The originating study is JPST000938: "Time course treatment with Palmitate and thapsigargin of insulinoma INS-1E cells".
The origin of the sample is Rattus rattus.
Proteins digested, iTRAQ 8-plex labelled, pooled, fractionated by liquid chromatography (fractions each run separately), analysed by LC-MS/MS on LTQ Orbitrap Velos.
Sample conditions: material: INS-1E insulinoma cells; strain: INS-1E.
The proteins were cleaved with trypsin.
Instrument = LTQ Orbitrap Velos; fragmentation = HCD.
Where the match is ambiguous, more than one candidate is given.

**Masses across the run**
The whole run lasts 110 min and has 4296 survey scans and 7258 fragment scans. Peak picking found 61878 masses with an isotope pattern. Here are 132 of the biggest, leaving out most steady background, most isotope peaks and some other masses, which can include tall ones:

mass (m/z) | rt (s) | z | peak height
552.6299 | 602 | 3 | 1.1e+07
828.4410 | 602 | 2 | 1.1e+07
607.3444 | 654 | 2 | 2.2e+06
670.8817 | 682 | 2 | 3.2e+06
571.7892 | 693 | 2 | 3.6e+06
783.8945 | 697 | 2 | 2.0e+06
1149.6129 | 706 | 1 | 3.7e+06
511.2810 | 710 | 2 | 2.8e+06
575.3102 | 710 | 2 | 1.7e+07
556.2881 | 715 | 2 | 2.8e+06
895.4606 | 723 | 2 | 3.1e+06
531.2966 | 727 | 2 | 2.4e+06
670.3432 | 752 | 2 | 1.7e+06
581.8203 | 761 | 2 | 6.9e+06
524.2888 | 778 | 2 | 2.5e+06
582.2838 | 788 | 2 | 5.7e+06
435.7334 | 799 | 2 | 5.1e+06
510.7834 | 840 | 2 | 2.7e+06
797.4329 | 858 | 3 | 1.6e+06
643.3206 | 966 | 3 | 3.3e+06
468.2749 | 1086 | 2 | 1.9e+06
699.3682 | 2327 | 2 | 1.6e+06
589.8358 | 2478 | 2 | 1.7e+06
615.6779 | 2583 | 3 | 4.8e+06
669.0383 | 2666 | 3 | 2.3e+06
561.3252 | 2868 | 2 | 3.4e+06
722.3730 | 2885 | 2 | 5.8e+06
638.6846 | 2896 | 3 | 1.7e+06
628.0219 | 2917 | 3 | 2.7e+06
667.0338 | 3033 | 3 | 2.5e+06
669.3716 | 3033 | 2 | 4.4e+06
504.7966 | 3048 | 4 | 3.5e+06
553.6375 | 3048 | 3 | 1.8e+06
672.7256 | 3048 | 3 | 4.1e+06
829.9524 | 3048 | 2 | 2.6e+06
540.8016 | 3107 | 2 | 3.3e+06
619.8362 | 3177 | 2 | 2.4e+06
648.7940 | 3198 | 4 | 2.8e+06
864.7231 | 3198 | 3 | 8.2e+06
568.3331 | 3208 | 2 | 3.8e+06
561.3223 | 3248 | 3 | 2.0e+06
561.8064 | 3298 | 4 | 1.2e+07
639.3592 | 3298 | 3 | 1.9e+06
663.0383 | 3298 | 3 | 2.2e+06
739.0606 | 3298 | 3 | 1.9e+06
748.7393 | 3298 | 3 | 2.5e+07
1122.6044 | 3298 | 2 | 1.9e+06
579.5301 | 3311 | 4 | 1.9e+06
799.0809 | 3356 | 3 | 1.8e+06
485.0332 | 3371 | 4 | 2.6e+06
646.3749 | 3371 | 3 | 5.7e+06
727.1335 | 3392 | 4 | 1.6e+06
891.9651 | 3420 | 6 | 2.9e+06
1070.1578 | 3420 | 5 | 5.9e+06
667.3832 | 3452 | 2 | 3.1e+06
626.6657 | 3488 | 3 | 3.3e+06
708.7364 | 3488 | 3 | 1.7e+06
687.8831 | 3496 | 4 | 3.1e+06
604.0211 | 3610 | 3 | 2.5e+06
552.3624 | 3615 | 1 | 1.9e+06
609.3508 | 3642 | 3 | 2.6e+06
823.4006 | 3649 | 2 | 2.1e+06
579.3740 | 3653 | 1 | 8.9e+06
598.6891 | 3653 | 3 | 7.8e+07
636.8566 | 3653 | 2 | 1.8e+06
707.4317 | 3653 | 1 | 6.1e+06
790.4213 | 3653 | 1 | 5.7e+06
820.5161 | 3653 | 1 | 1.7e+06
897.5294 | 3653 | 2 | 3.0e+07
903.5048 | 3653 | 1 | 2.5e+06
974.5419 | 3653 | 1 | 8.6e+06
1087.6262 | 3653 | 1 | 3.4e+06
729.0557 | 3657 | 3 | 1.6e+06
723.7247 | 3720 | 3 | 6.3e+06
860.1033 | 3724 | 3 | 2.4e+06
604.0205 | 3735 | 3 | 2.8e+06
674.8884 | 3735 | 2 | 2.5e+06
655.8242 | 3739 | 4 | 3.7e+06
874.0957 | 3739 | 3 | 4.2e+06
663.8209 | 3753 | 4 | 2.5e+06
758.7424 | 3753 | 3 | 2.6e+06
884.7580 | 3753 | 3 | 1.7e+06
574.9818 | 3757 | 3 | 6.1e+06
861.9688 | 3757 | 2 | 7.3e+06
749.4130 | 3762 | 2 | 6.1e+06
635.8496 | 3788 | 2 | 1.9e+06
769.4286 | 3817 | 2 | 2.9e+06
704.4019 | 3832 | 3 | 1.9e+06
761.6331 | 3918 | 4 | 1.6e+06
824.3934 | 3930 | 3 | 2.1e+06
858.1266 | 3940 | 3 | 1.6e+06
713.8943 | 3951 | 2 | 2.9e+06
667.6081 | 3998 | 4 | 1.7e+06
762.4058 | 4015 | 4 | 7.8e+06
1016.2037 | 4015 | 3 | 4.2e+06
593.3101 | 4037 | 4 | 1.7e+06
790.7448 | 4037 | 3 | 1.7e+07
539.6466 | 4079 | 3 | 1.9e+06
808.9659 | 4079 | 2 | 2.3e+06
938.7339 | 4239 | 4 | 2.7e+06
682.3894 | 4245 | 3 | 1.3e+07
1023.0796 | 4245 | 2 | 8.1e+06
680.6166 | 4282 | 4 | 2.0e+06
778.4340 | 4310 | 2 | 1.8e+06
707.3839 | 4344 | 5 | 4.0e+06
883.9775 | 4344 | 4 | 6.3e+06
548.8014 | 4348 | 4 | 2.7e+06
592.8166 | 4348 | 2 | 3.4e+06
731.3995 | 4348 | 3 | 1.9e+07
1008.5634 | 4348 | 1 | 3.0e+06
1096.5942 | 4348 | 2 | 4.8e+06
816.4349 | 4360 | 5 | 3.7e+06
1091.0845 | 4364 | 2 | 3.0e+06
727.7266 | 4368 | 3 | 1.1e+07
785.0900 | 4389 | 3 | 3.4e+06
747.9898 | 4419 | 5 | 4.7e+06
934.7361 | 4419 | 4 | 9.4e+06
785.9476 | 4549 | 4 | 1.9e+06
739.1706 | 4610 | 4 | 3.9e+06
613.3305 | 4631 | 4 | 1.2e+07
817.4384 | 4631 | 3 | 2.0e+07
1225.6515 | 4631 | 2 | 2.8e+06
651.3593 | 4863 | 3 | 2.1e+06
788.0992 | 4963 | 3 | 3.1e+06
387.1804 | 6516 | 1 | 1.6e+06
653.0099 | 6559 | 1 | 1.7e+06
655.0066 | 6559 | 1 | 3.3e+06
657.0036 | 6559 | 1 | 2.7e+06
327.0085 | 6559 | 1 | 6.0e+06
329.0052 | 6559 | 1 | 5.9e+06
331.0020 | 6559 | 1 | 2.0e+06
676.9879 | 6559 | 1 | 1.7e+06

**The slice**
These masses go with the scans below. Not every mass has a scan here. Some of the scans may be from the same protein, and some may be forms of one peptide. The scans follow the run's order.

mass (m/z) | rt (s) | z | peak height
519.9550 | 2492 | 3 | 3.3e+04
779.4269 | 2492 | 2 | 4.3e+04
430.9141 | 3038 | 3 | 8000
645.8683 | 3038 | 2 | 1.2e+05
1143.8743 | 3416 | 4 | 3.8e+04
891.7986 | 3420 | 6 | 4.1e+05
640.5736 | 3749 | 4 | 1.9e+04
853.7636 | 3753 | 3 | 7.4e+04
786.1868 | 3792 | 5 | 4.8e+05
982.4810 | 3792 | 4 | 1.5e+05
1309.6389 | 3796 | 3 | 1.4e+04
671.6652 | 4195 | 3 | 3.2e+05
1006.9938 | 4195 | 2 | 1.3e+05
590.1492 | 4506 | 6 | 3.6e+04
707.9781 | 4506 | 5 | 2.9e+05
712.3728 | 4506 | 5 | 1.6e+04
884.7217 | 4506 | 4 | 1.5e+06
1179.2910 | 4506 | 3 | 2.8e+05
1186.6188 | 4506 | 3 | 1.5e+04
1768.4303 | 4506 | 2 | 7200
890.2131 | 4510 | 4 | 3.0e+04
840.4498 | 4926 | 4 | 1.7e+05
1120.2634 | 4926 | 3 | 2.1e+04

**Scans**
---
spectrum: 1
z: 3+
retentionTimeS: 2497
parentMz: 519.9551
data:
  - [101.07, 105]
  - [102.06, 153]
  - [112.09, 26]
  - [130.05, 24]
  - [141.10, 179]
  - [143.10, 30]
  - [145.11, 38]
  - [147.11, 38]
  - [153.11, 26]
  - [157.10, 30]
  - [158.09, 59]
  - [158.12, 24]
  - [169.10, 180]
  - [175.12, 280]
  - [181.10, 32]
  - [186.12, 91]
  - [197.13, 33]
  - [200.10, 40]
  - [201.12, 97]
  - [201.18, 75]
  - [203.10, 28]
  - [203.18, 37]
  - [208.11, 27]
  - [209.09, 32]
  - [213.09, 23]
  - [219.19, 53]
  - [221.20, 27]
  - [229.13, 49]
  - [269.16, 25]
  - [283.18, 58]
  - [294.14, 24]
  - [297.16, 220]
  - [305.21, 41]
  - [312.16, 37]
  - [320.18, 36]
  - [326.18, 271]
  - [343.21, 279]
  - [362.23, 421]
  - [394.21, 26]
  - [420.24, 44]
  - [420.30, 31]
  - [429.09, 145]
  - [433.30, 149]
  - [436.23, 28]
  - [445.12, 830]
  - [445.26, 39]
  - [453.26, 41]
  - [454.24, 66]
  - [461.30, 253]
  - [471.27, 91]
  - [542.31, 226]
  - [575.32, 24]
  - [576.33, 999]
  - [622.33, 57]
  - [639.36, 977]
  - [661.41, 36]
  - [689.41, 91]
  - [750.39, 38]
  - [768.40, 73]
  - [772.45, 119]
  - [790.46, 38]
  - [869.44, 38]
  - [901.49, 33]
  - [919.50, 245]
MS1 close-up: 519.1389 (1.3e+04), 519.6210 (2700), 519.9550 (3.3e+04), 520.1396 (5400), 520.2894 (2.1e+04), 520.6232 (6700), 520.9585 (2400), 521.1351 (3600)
Labelled peaks: y1 +R 175.12, y3 +PA 343.21, y4 +Q 471.27, y5 +A 542.31, y6 +P 639.36, y6++ 320.18, y7 +E 768.40, y8 +T 869.44, b1 +(itraq8)-G 362.23, b2 +V 461.30, b3 +D 576.33, b4 +L 689.41, b5 +T 790.46, b6 +E 919.50, y1-NH3 158.09, y2-NH3 229.13, y3-NH3 326.18, y4-H2O 453.26, y4-NH3 454.24, y6-NH3 622.33, y7-H2O 750.39, b5-H2O 772.45, b6-H2O 901.49, a2 433.30, a4 661.41, int(PA-CO) 141.10, int(PA) 169.10, int(AQ) 200.10, int(PAQ) 297.16, int(PAQP) 394.21, imm(Q) 101.07, imm(E) 102.06, imm(R-NH3) 112.09, whole tag 305.21
Candidate: (itraq8)-GVDLTEPAQPAR (99%)

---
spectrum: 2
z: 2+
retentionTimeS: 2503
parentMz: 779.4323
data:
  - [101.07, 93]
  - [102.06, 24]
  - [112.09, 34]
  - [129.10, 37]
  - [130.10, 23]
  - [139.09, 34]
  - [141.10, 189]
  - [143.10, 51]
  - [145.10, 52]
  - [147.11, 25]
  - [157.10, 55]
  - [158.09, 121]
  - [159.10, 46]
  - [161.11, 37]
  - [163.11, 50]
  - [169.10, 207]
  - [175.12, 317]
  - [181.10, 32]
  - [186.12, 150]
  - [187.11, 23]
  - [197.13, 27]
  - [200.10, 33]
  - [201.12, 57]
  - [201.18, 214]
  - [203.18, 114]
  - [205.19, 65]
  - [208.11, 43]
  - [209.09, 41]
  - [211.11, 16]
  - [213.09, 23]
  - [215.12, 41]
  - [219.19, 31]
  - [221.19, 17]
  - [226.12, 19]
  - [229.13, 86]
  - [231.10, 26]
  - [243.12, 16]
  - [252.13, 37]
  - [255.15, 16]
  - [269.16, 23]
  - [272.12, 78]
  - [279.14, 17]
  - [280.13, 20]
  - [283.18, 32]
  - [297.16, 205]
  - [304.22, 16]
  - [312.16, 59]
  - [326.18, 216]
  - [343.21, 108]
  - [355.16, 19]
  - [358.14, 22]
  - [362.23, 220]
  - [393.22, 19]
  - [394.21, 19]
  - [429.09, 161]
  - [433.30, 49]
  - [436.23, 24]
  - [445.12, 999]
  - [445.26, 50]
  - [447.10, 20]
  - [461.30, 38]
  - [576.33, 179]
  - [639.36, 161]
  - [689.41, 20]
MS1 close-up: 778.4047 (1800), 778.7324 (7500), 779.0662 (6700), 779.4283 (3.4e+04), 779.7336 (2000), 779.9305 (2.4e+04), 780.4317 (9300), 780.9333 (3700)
Same neutral mass as scan 1, at another charge and at about the same time. Recurring here: that scan's b1, b2, b3, b4, y1, y3 and y6.
Labelled peaks: y1 +R 175.12, y3 +PA 343.21, y6 +PAQ 639.36, b1 +(itraq8)-G 362.23, b2 +V 461.30, b3 +D 576.33, b4 +L 689.41, y1-NH3 158.09, y2-NH3 229.13, y3-NH3 326.18, a2 433.30, int(PAQ) 297.16, int(PAQP) 394.21, imm(Q) 101.07, imm(E) 102.06, imm(R-NH3) 112.09
Candidate: (itraq8)-GVDLTEPAQPAR (99%)

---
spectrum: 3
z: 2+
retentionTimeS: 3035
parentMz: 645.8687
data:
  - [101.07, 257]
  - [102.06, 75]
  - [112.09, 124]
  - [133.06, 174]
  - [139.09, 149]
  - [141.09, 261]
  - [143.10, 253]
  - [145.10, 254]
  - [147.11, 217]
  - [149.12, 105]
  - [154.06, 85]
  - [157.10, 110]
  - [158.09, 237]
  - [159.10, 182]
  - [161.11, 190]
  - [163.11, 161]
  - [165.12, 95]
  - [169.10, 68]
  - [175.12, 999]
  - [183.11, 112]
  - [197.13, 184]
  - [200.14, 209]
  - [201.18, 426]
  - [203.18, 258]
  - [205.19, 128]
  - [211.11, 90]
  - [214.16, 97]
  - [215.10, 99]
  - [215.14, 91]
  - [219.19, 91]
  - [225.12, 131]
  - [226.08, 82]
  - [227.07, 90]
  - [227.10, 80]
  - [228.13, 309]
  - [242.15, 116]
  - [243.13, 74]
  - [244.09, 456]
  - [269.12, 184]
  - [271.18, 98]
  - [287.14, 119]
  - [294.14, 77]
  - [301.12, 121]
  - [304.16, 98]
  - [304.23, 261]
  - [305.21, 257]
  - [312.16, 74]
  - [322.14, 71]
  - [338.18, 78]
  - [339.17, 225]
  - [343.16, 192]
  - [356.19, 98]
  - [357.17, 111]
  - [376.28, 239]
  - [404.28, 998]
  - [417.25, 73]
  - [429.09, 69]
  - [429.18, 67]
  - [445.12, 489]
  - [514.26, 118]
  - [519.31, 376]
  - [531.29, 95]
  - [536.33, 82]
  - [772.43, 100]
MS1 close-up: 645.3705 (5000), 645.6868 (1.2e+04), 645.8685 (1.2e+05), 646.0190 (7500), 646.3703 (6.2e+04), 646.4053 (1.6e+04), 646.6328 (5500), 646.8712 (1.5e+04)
Labelled peaks: y1 +R 175.12, y2 +E 304.16, y3 +L 417.25, y4 +N 531.29, y6 +QL 772.43, b1 +(itraq8)-V 404.28, b2 +D 519.31, y1-NH3 158.09, y2-NH3 287.14, y4-NH3 514.26, a1 376.28, int(QLN) 356.19, int(DQL) 357.17, imm(Q) 101.07, imm(E) 102.06, imm(R-NH3) 112.09, whole tag 305.21
Candidate: (itraq8)-VDQLNLER (95%)

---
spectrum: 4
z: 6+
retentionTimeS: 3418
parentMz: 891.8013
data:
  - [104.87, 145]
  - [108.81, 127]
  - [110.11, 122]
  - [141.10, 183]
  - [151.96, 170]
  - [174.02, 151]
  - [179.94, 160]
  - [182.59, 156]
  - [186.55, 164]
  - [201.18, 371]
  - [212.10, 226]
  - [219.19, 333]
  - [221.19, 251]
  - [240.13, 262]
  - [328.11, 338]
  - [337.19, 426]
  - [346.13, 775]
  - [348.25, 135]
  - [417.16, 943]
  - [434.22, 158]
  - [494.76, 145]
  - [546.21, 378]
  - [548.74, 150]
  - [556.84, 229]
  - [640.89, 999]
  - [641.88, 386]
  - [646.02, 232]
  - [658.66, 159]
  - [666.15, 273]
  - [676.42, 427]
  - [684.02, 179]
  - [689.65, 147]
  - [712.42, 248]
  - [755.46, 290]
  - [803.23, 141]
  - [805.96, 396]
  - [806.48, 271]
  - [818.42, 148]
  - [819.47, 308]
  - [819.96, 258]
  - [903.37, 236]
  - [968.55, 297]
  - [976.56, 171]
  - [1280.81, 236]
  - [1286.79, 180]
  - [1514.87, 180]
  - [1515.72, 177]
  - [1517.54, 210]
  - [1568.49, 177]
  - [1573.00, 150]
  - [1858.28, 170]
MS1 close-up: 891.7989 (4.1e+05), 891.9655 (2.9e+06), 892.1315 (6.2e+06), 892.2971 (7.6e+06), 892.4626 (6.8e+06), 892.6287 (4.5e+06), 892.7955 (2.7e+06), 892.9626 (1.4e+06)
Labelled peaks: nothing assigned
Candidate: no reliable match

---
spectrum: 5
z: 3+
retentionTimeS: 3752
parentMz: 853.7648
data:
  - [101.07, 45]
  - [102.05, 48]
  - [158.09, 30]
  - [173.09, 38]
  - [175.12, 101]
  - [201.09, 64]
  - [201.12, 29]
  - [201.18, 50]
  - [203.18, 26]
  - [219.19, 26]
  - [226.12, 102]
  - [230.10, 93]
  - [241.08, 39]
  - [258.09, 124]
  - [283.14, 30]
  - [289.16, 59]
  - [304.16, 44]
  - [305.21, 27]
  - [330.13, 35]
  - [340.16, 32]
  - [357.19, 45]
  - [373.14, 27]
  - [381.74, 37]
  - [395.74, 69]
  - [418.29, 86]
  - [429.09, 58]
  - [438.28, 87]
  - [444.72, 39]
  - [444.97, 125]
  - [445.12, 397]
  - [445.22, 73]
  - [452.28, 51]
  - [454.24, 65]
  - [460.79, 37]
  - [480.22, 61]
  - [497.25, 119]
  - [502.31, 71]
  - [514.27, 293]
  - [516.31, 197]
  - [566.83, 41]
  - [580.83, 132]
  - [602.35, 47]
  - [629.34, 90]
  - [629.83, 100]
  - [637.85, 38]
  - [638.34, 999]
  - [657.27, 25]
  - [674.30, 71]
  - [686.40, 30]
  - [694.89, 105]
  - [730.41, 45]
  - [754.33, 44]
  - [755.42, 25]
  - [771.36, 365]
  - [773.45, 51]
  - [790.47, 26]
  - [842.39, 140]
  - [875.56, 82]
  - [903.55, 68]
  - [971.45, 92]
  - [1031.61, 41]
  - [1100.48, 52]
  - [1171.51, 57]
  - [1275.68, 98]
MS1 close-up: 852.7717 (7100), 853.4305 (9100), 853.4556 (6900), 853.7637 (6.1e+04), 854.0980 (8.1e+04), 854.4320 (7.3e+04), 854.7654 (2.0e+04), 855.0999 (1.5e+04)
Labelled peaks: y1 +R 175.12, y3 +GG 289.16, y5 +PQ 514.27, y6 +C(cam) 674.30, y7 +P 771.36, y8 +A 842.39, y10 +EE 1100.48, y11 +A 1171.51, b1 +(itraq8)-I 418.29, b4 +RES 790.47, b4++ 395.74, b5 +I 903.55, b5++ 452.28, b6 +Q 1031.61, b6++ 516.31, b7++ +E 580.83, b8 +D 1275.68, b8++ 638.34, b9++ +L 694.89, b10++ +A 730.41, y1-NH3 158.09, y5-NH3 497.25, y6-NH3 657.27, y7-NH3 754.33, b4-NH3 773.45, b8-H2O++ 629.34, b8-NH3++ 629.83, a5 875.56, int(AE-CO) 173.09, int(AE) 201.09, int(SI) 201.12, int(PQ) 226.12, int(PC(cam)-CO) 230.10, int(PC(cam)) 258.09, int(PQG) 283.14, int(AEE) 330.13, int(PQGG) 340.16, int(QED) 373.14, imm(Q) 101.07, imm(E) 102.05, whole tag 305.21
Candidate: (itraq8)-IRESIQEDLAEEAPC(cam)PQGGR (99%)

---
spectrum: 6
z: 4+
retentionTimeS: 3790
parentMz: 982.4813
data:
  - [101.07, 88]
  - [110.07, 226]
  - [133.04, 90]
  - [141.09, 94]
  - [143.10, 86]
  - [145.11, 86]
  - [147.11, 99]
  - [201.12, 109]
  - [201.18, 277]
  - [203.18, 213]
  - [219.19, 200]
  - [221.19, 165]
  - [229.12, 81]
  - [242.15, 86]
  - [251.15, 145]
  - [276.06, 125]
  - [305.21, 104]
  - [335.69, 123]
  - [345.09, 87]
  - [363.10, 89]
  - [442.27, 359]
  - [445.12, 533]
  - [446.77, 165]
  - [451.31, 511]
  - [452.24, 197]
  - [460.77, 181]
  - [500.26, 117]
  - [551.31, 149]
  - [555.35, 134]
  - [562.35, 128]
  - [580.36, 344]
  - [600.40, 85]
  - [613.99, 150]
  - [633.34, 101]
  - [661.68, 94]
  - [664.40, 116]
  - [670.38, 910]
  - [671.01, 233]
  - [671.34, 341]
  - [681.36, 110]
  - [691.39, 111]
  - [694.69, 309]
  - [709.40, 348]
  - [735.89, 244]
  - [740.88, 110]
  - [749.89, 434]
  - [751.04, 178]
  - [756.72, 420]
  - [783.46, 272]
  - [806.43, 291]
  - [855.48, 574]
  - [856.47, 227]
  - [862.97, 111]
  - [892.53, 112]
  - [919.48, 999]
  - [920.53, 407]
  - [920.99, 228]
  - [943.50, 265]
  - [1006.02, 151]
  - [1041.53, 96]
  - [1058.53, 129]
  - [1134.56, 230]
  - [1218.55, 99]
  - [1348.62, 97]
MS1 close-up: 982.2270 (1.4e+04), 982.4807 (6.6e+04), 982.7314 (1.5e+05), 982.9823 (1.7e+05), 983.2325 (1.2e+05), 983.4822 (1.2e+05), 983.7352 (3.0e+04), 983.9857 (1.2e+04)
Labelled peaks: y1 +K(itraq8) 451.31, y2 +E 580.36, y3 +E 709.40, y4 +F 856.47, y5 +S 943.50, y6 +D 1058.53, y7 +C(cam) 1218.55, b1 +(itraq8)-H 442.27, b2 +I 555.35, b3 +D 670.38, b3++ 335.69, b4 +I 783.46, b5 +H 920.53, b5++ 460.77, b9++ 681.36, b10++ +H 749.89, b10+++ 500.26, b11++ +I 806.43, b12++ +L 862.97, b13+++ +D 613.99, b15++ +GN 1006.02, b15+++ 671.01, b16++ +A 1041.53, b16+++ 694.69, b18++ +AD 1134.56, b18+++ 756.72, y2-H2O 562.35, y3-H2O 691.39, b10-H2O++ 740.88, a5 892.53, int(ID-CO) 201.12, int(ID) 229.12, int(LQ) 242.15, int(IH) 251.15, int(C(cam)D) 276.06, int(C(cam)DS-H2O) 345.09, int(C(cam)DS) 363.10, imm(Q) 101.07, imm(H) 110.07, imm(C(cam)) 133.04, whole tag 305.21, b15+++ 13C 671.34
Candidate: (itraq8)-HIDIHPENTHILDGNAADLQAEC(cam)DSFEEK(itraq8) (99%)

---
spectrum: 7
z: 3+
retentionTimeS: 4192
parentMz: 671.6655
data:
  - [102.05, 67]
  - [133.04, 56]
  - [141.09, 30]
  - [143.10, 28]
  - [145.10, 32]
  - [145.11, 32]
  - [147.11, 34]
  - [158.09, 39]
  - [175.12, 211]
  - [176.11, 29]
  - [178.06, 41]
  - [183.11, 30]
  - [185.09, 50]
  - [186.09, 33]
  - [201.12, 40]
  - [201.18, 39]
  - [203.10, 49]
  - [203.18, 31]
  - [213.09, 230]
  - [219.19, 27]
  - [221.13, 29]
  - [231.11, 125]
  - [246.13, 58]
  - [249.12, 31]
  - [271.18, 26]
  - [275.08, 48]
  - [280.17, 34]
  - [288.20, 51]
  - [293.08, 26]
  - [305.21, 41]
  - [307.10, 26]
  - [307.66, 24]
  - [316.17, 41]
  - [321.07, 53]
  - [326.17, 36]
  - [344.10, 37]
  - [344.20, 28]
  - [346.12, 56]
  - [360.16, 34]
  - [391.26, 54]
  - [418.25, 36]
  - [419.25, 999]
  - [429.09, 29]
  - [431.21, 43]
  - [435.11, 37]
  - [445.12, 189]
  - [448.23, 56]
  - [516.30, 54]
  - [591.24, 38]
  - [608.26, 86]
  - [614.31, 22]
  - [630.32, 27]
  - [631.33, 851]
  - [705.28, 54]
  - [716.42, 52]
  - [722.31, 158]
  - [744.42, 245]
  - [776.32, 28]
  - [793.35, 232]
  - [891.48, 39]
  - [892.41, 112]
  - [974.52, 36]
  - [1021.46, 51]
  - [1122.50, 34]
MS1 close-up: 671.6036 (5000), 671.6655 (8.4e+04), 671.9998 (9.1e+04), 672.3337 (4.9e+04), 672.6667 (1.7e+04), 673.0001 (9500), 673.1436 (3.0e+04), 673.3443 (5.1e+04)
Labelled peaks: y1 +R 175.12, y2 +I 288.20, y3 +C(cam) 448.23, y4 +C(cam) 608.26, y5 +N 722.31, y6 +A 793.35, y7 +V 892.41, y8 +E 1021.46, y9 +T 1122.50, b1 +(itraq8)-N 419.25, b2 +P 516.30, b3 +D 631.33, b4 +I 744.42, b5 +F 891.48, y1-NH3 158.09, y2-NH3 271.18, y3-NH3 431.21, y4-NH3 591.24, y5-NH3 705.28, y6-NH3 776.32, b3-NH3 614.31, b6-H2O 974.52, a1 391.26, a4 716.42, int(PD-CO) 185.09, int(AN) 186.09, int(PD) 213.09, int(FT-CO) 221.13, int(FT-H2O) 231.11, int(FT) 249.12, int(NC(cam)) 275.08, int(C(cam)C(cam)-CO) 293.08, int(C(cam)C(cam)) 321.07, int(PDI) 326.17, int(ANC(cam)) 346.12, int(NC(cam)C(cam)) 435.11, imm(E) 102.05, imm(C(cam)) 133.04, whole tag 305.21
Candidate: (itraq8)-NPDIFTEVANC(cam)C(cam)IR (99%)

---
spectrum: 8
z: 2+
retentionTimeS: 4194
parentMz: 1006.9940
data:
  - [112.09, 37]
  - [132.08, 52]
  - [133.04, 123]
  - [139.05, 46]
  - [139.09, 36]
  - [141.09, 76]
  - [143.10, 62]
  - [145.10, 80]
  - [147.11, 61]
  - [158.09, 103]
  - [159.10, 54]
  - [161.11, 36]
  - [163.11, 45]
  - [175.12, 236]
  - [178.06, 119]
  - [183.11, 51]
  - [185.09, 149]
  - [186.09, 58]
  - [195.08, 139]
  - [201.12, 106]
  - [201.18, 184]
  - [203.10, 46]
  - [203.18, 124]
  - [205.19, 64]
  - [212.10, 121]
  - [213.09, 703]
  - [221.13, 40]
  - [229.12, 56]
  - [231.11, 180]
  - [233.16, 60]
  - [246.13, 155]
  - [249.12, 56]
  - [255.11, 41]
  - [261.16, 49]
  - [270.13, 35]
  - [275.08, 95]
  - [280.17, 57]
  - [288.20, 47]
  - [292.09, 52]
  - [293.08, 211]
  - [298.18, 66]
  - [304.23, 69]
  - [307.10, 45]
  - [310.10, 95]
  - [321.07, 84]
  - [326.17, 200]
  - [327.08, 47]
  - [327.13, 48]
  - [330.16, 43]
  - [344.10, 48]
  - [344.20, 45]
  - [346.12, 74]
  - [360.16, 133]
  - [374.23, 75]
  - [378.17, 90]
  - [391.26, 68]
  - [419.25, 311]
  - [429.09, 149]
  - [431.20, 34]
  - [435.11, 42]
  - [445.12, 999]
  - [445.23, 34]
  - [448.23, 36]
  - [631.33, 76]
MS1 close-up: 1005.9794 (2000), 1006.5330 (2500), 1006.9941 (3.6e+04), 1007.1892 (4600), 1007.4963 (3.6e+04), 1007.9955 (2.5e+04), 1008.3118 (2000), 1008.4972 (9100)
The same neutral mass as scan 7, at another charge and at about the same time. The peaks in common include scan 7's b1, b3, y1, y2 and y3.
Labelled peaks: y1 +R 175.12, y2 +I 288.20, y3 +C(cam) 448.23, b1 +(itraq8)-N 419.25, b3 +PD 631.33, y1-NH3 158.09, y3-NH3 431.20, a1 391.26, imm(R-NH3) 112.09, imm(C(cam)) 133.04
Candidate: (itraq8)-NPDIFTEVANC(cam)C(cam)IR (90%)

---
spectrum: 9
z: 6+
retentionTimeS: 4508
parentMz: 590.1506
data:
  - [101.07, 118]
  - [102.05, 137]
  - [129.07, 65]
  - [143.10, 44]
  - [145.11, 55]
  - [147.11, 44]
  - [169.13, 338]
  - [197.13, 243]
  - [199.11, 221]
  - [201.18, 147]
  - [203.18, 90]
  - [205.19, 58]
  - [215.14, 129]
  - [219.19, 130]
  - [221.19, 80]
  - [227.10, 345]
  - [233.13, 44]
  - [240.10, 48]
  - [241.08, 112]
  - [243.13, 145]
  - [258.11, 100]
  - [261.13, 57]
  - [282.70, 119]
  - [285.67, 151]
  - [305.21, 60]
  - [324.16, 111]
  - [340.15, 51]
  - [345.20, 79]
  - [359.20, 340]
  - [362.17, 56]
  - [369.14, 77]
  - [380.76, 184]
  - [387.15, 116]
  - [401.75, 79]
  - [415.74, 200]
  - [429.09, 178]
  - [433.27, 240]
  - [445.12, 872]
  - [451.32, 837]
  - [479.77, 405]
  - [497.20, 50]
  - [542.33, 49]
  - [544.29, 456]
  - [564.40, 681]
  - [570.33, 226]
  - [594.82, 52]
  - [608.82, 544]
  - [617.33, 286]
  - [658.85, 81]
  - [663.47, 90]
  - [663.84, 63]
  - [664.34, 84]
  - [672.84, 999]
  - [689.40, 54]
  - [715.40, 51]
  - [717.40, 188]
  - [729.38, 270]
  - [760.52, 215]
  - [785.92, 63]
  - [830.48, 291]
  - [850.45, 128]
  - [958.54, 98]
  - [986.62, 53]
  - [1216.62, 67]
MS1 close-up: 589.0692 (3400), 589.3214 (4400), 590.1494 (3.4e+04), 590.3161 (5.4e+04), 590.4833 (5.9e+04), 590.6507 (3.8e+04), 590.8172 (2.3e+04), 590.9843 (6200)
Labelled peaks: y1 +K(itraq8) 451.32, y2 +L 564.40, y2++ 282.70, y3 +V 663.47, y4 +P 760.52, y4++ 380.76, y6 +PE 986.62, b1 +(itraq8)-Q 433.27, b2 +H 570.33, b2++ 285.67, b3 +F 717.40, b3++ 359.20, b4 +I 830.48, b4++ 415.74, b5 +Q 958.54, b5++ 479.77, b6++ +E 544.29, b7 +E 1216.62, b7++ 608.82, b8++ +Q 672.84, b9++ +I 729.38, b10++ +L 785.92, b11++ +E 850.45, b8-H2O++ 663.84, b8-NH3++ 664.34, a2 542.33, a3 689.40, int(PV-CO) 169.13, int(PV) 197.13, int(TP) 199.11, int(LT) 215.14, int(PE) 227.10, int(M(ox)L-CO) 233.13, int(QE-H2O) 240.10, int(LE) 243.13, int(QE) 258.11, int(M(ox)L) 261.13, int(PEP) 324.16, int(TM(ox)L) 362.17, int(QEE-H2O) 369.14, int(QEE) 387.15, imm(Q) 101.07, imm(E) 102.05, whole tag 305.21
Candidate: (itraq8)-QHFIQEEQILEIDC(cam)TM(ox)LTPEPVLK(itraq8) (99%)

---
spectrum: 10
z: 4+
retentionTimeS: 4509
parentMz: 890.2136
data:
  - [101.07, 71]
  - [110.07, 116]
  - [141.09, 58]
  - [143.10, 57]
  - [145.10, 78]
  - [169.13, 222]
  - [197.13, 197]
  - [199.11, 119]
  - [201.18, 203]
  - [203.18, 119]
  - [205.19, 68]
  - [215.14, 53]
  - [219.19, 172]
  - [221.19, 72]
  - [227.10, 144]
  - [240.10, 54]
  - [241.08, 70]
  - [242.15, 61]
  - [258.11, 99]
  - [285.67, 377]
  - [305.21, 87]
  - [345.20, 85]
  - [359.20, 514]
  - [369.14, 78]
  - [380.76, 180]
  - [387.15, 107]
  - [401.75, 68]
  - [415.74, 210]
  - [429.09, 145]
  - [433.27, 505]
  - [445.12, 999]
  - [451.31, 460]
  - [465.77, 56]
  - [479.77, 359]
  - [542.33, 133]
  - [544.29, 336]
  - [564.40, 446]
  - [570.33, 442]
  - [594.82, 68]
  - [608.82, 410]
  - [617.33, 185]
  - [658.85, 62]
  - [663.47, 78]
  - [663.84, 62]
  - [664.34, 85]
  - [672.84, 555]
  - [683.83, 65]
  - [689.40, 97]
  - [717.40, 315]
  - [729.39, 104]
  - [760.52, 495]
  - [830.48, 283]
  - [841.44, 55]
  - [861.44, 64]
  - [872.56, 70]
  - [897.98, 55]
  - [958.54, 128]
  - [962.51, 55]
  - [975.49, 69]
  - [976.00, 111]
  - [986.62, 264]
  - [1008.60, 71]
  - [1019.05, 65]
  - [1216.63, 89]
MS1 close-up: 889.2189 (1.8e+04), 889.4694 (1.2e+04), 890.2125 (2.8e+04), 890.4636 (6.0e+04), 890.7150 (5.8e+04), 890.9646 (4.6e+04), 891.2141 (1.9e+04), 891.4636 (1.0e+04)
Against scan 9, the neutral mass is about 21.97 Da heavier. The peaks in common include scan 9's b8++, b9++, y1, y2, y3, y4, y4++ and y6. Moved by the same mass, divided by the ion's charge: that scan's b11++ to 861.44.
Labelled peaks: y1 +K(itraq8) 451.31, y2 +L 564.40, y3 +V 663.47, y4 +P 760.52, y4++ 380.76, y6 +PE 986.62, b1 +(itraq8)-Q 433.27, b2 +H 570.33, b2++ 285.67, b3 +F 717.40, b3++ 359.20, b4 +I 830.48, b4++ 415.74, b5 +Q 958.54, b5++ 479.77, b6++ +E 544.29, b7 +E 1216.63, b7++ 608.82, b8++ +Q 672.84, b9++ +I 729.39, b11++ +LE(na) 861.44, b13++ +ID 975.49, b8-H2O++ 663.84, b8-NH3++ 664.34, a2 542.33, a3 689.40, int(PV-CO) 169.13, int(PV) 197.13, int(TP) 199.11, int(LT) 215.14, int(PE) 227.10, int(QE-H2O) 240.10, int(IQ) 242.15, int(QE) 258.11, int(QEE-H2O) 369.14, int(QEE) 387.15, imm(Q) 101.07, imm(H) 110.07, whole tag 305.21, b13++ 13C 976.00
Candidate: (itraq8)-QHFIQEEQILEIDC(cam)TM(ox)LTPEPVLK(itraq8) with a sodium ion in place of a proton (+21.982 Da); the site is not settled (90%)

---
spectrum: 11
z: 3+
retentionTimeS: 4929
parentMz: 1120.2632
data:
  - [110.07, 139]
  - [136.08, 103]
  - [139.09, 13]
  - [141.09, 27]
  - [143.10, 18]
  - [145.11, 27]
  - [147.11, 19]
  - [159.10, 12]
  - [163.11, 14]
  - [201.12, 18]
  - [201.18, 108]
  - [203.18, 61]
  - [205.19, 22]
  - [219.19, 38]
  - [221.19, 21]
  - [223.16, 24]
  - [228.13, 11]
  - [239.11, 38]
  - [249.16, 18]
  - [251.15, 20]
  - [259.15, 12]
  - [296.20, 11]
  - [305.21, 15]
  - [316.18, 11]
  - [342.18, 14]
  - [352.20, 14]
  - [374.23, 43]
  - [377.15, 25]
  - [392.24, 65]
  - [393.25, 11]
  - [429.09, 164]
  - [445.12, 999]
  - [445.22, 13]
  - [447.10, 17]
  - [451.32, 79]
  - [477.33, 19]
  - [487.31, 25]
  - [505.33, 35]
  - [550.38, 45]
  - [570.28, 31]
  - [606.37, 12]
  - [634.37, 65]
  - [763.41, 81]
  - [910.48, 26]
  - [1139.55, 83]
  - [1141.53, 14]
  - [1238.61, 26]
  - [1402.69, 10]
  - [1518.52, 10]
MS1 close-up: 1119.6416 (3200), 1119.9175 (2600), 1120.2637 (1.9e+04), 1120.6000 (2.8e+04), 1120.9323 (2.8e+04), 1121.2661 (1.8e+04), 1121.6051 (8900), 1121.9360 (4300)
Labelled peaks: y1 +K(itraq8) 451.32, y2 +V 550.38, b1 +(itraq8)-S 392.24, b2 +L 505.33, b3 +E 634.37, b4 +E 763.41, b5 +F 910.48, b7 +ND 1139.55, b8 +V 1238.61, b2-H2O 487.31, a2 477.33, a3 606.37, int(LNN) 342.18, int(THL) 352.20, int(FND) 377.15, imm(H) 110.07, imm(Y) 136.08, whole tag 305.21, b1 13C 393.25
Candidate: (itraq8)-SLEEFNDVYLVTHLM(ox)GADLNNIVK(itraq8) (90%)

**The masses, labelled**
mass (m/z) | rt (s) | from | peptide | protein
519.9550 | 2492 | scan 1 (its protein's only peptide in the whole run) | (itraq8)-GVDLTEPAQPAR | Rab5a (rests on one peptide)
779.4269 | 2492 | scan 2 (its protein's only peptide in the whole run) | (itraq8)-GVDLTEPAQPAR | Rab5a (rests on one peptide)
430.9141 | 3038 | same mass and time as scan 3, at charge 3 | (itraq8)-VDQLNLER | Inppl1
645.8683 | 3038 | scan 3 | (itraq8)-VDQLNLER | Inppl1
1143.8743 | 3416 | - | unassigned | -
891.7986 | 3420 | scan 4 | unassigned | -
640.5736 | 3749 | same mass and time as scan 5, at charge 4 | (itraq8)-IRESIQEDLAEEAPC(cam)PQGGR | Inppl1
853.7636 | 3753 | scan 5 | (itraq8)-IRESIQEDLAEEAPC(cam)PQGGR | Inppl1
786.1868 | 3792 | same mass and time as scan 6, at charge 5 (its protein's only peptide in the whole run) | (itraq8)-HIDIHPENTHILDGNAADLQAEC(cam)DSFEEK(itraq8) | Gnpda1 (rests on one peptide)
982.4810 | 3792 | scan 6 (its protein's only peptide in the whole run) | (itraq8)-HIDIHPENTHILDGNAADLQAEC(cam)DSFEEK(itraq8) | Gnpda1 (rests on one peptide)
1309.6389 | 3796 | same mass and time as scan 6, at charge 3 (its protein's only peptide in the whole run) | (itraq8)-HIDIHPENTHILDGNAADLQAEC(cam)DSFEEK(itraq8) | Gnpda1 (rests on one peptide)
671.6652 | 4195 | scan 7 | (itraq8)-NPDIFTEVANC(cam)C(cam)IR | Huwe1
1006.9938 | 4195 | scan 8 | (itraq8)-NPDIFTEVANC(cam)C(cam)IR | Huwe1
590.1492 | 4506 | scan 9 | (itraq8)-QHFIQEEQILEIDC(cam)TM(ox)LTPEPVLK(itraq8) | Gars1
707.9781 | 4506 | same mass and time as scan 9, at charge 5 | (itraq8)-QHFIQEEQILEIDC(cam)TM(ox)LTPEPVLK(itraq8) | Gars1
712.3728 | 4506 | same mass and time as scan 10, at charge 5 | (itraq8)-QHFIQEEQILEIDC(cam)TM(ox)LTPEPVLK(itraq8) + a sodium ion in place of a proton (+21.982 Da) (site open) | Gars1
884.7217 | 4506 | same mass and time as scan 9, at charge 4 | (itraq8)-QHFIQEEQILEIDC(cam)TM(ox)LTPEPVLK(itraq8) | Gars1
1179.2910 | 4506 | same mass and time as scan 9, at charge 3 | (itraq8)-QHFIQEEQILEIDC(cam)TM(ox)LTPEPVLK(itraq8) | Gars1
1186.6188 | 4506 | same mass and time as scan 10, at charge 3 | (itraq8)-QHFIQEEQILEIDC(cam)TM(ox)LTPEPVLK(itraq8) plus a sodium ion in place of a proton (+21.982 Da), site not determined | Gars1
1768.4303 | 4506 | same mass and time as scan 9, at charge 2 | (itraq8)-QHFIQEEQILEIDC(cam)TM(ox)LTPEPVLK(itraq8) | Gars1
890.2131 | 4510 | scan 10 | (itraq8)-QHFIQEEQILEIDC(cam)TM(ox)LTPEPVLK(itraq8) plus a sodium ion in place of a proton (+21.982 Da), site not determined | Gars1
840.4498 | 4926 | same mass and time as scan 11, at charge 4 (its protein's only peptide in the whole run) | (itraq8)-SLEEFNDVYLVTHLM(ox)GADLNNIVK(itraq8) | Mapk14 (rests on one peptide)
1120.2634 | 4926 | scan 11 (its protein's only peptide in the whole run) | (itraq8)-SLEEFNDVYLVTHLM(ox)GADLNNIVK(itraq8) | Mapk14 (rests on one peptide)

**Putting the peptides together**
- Scans 3 and 5: 2 peptides of Phosphatidylinositol 3,4,5-trisphosphate 5-phosphatase 2 (Inppl1, Q9WVR3, Rattus norvegicus). These scans cover residues 635-642 and 1172-1191 of its 1257 residues.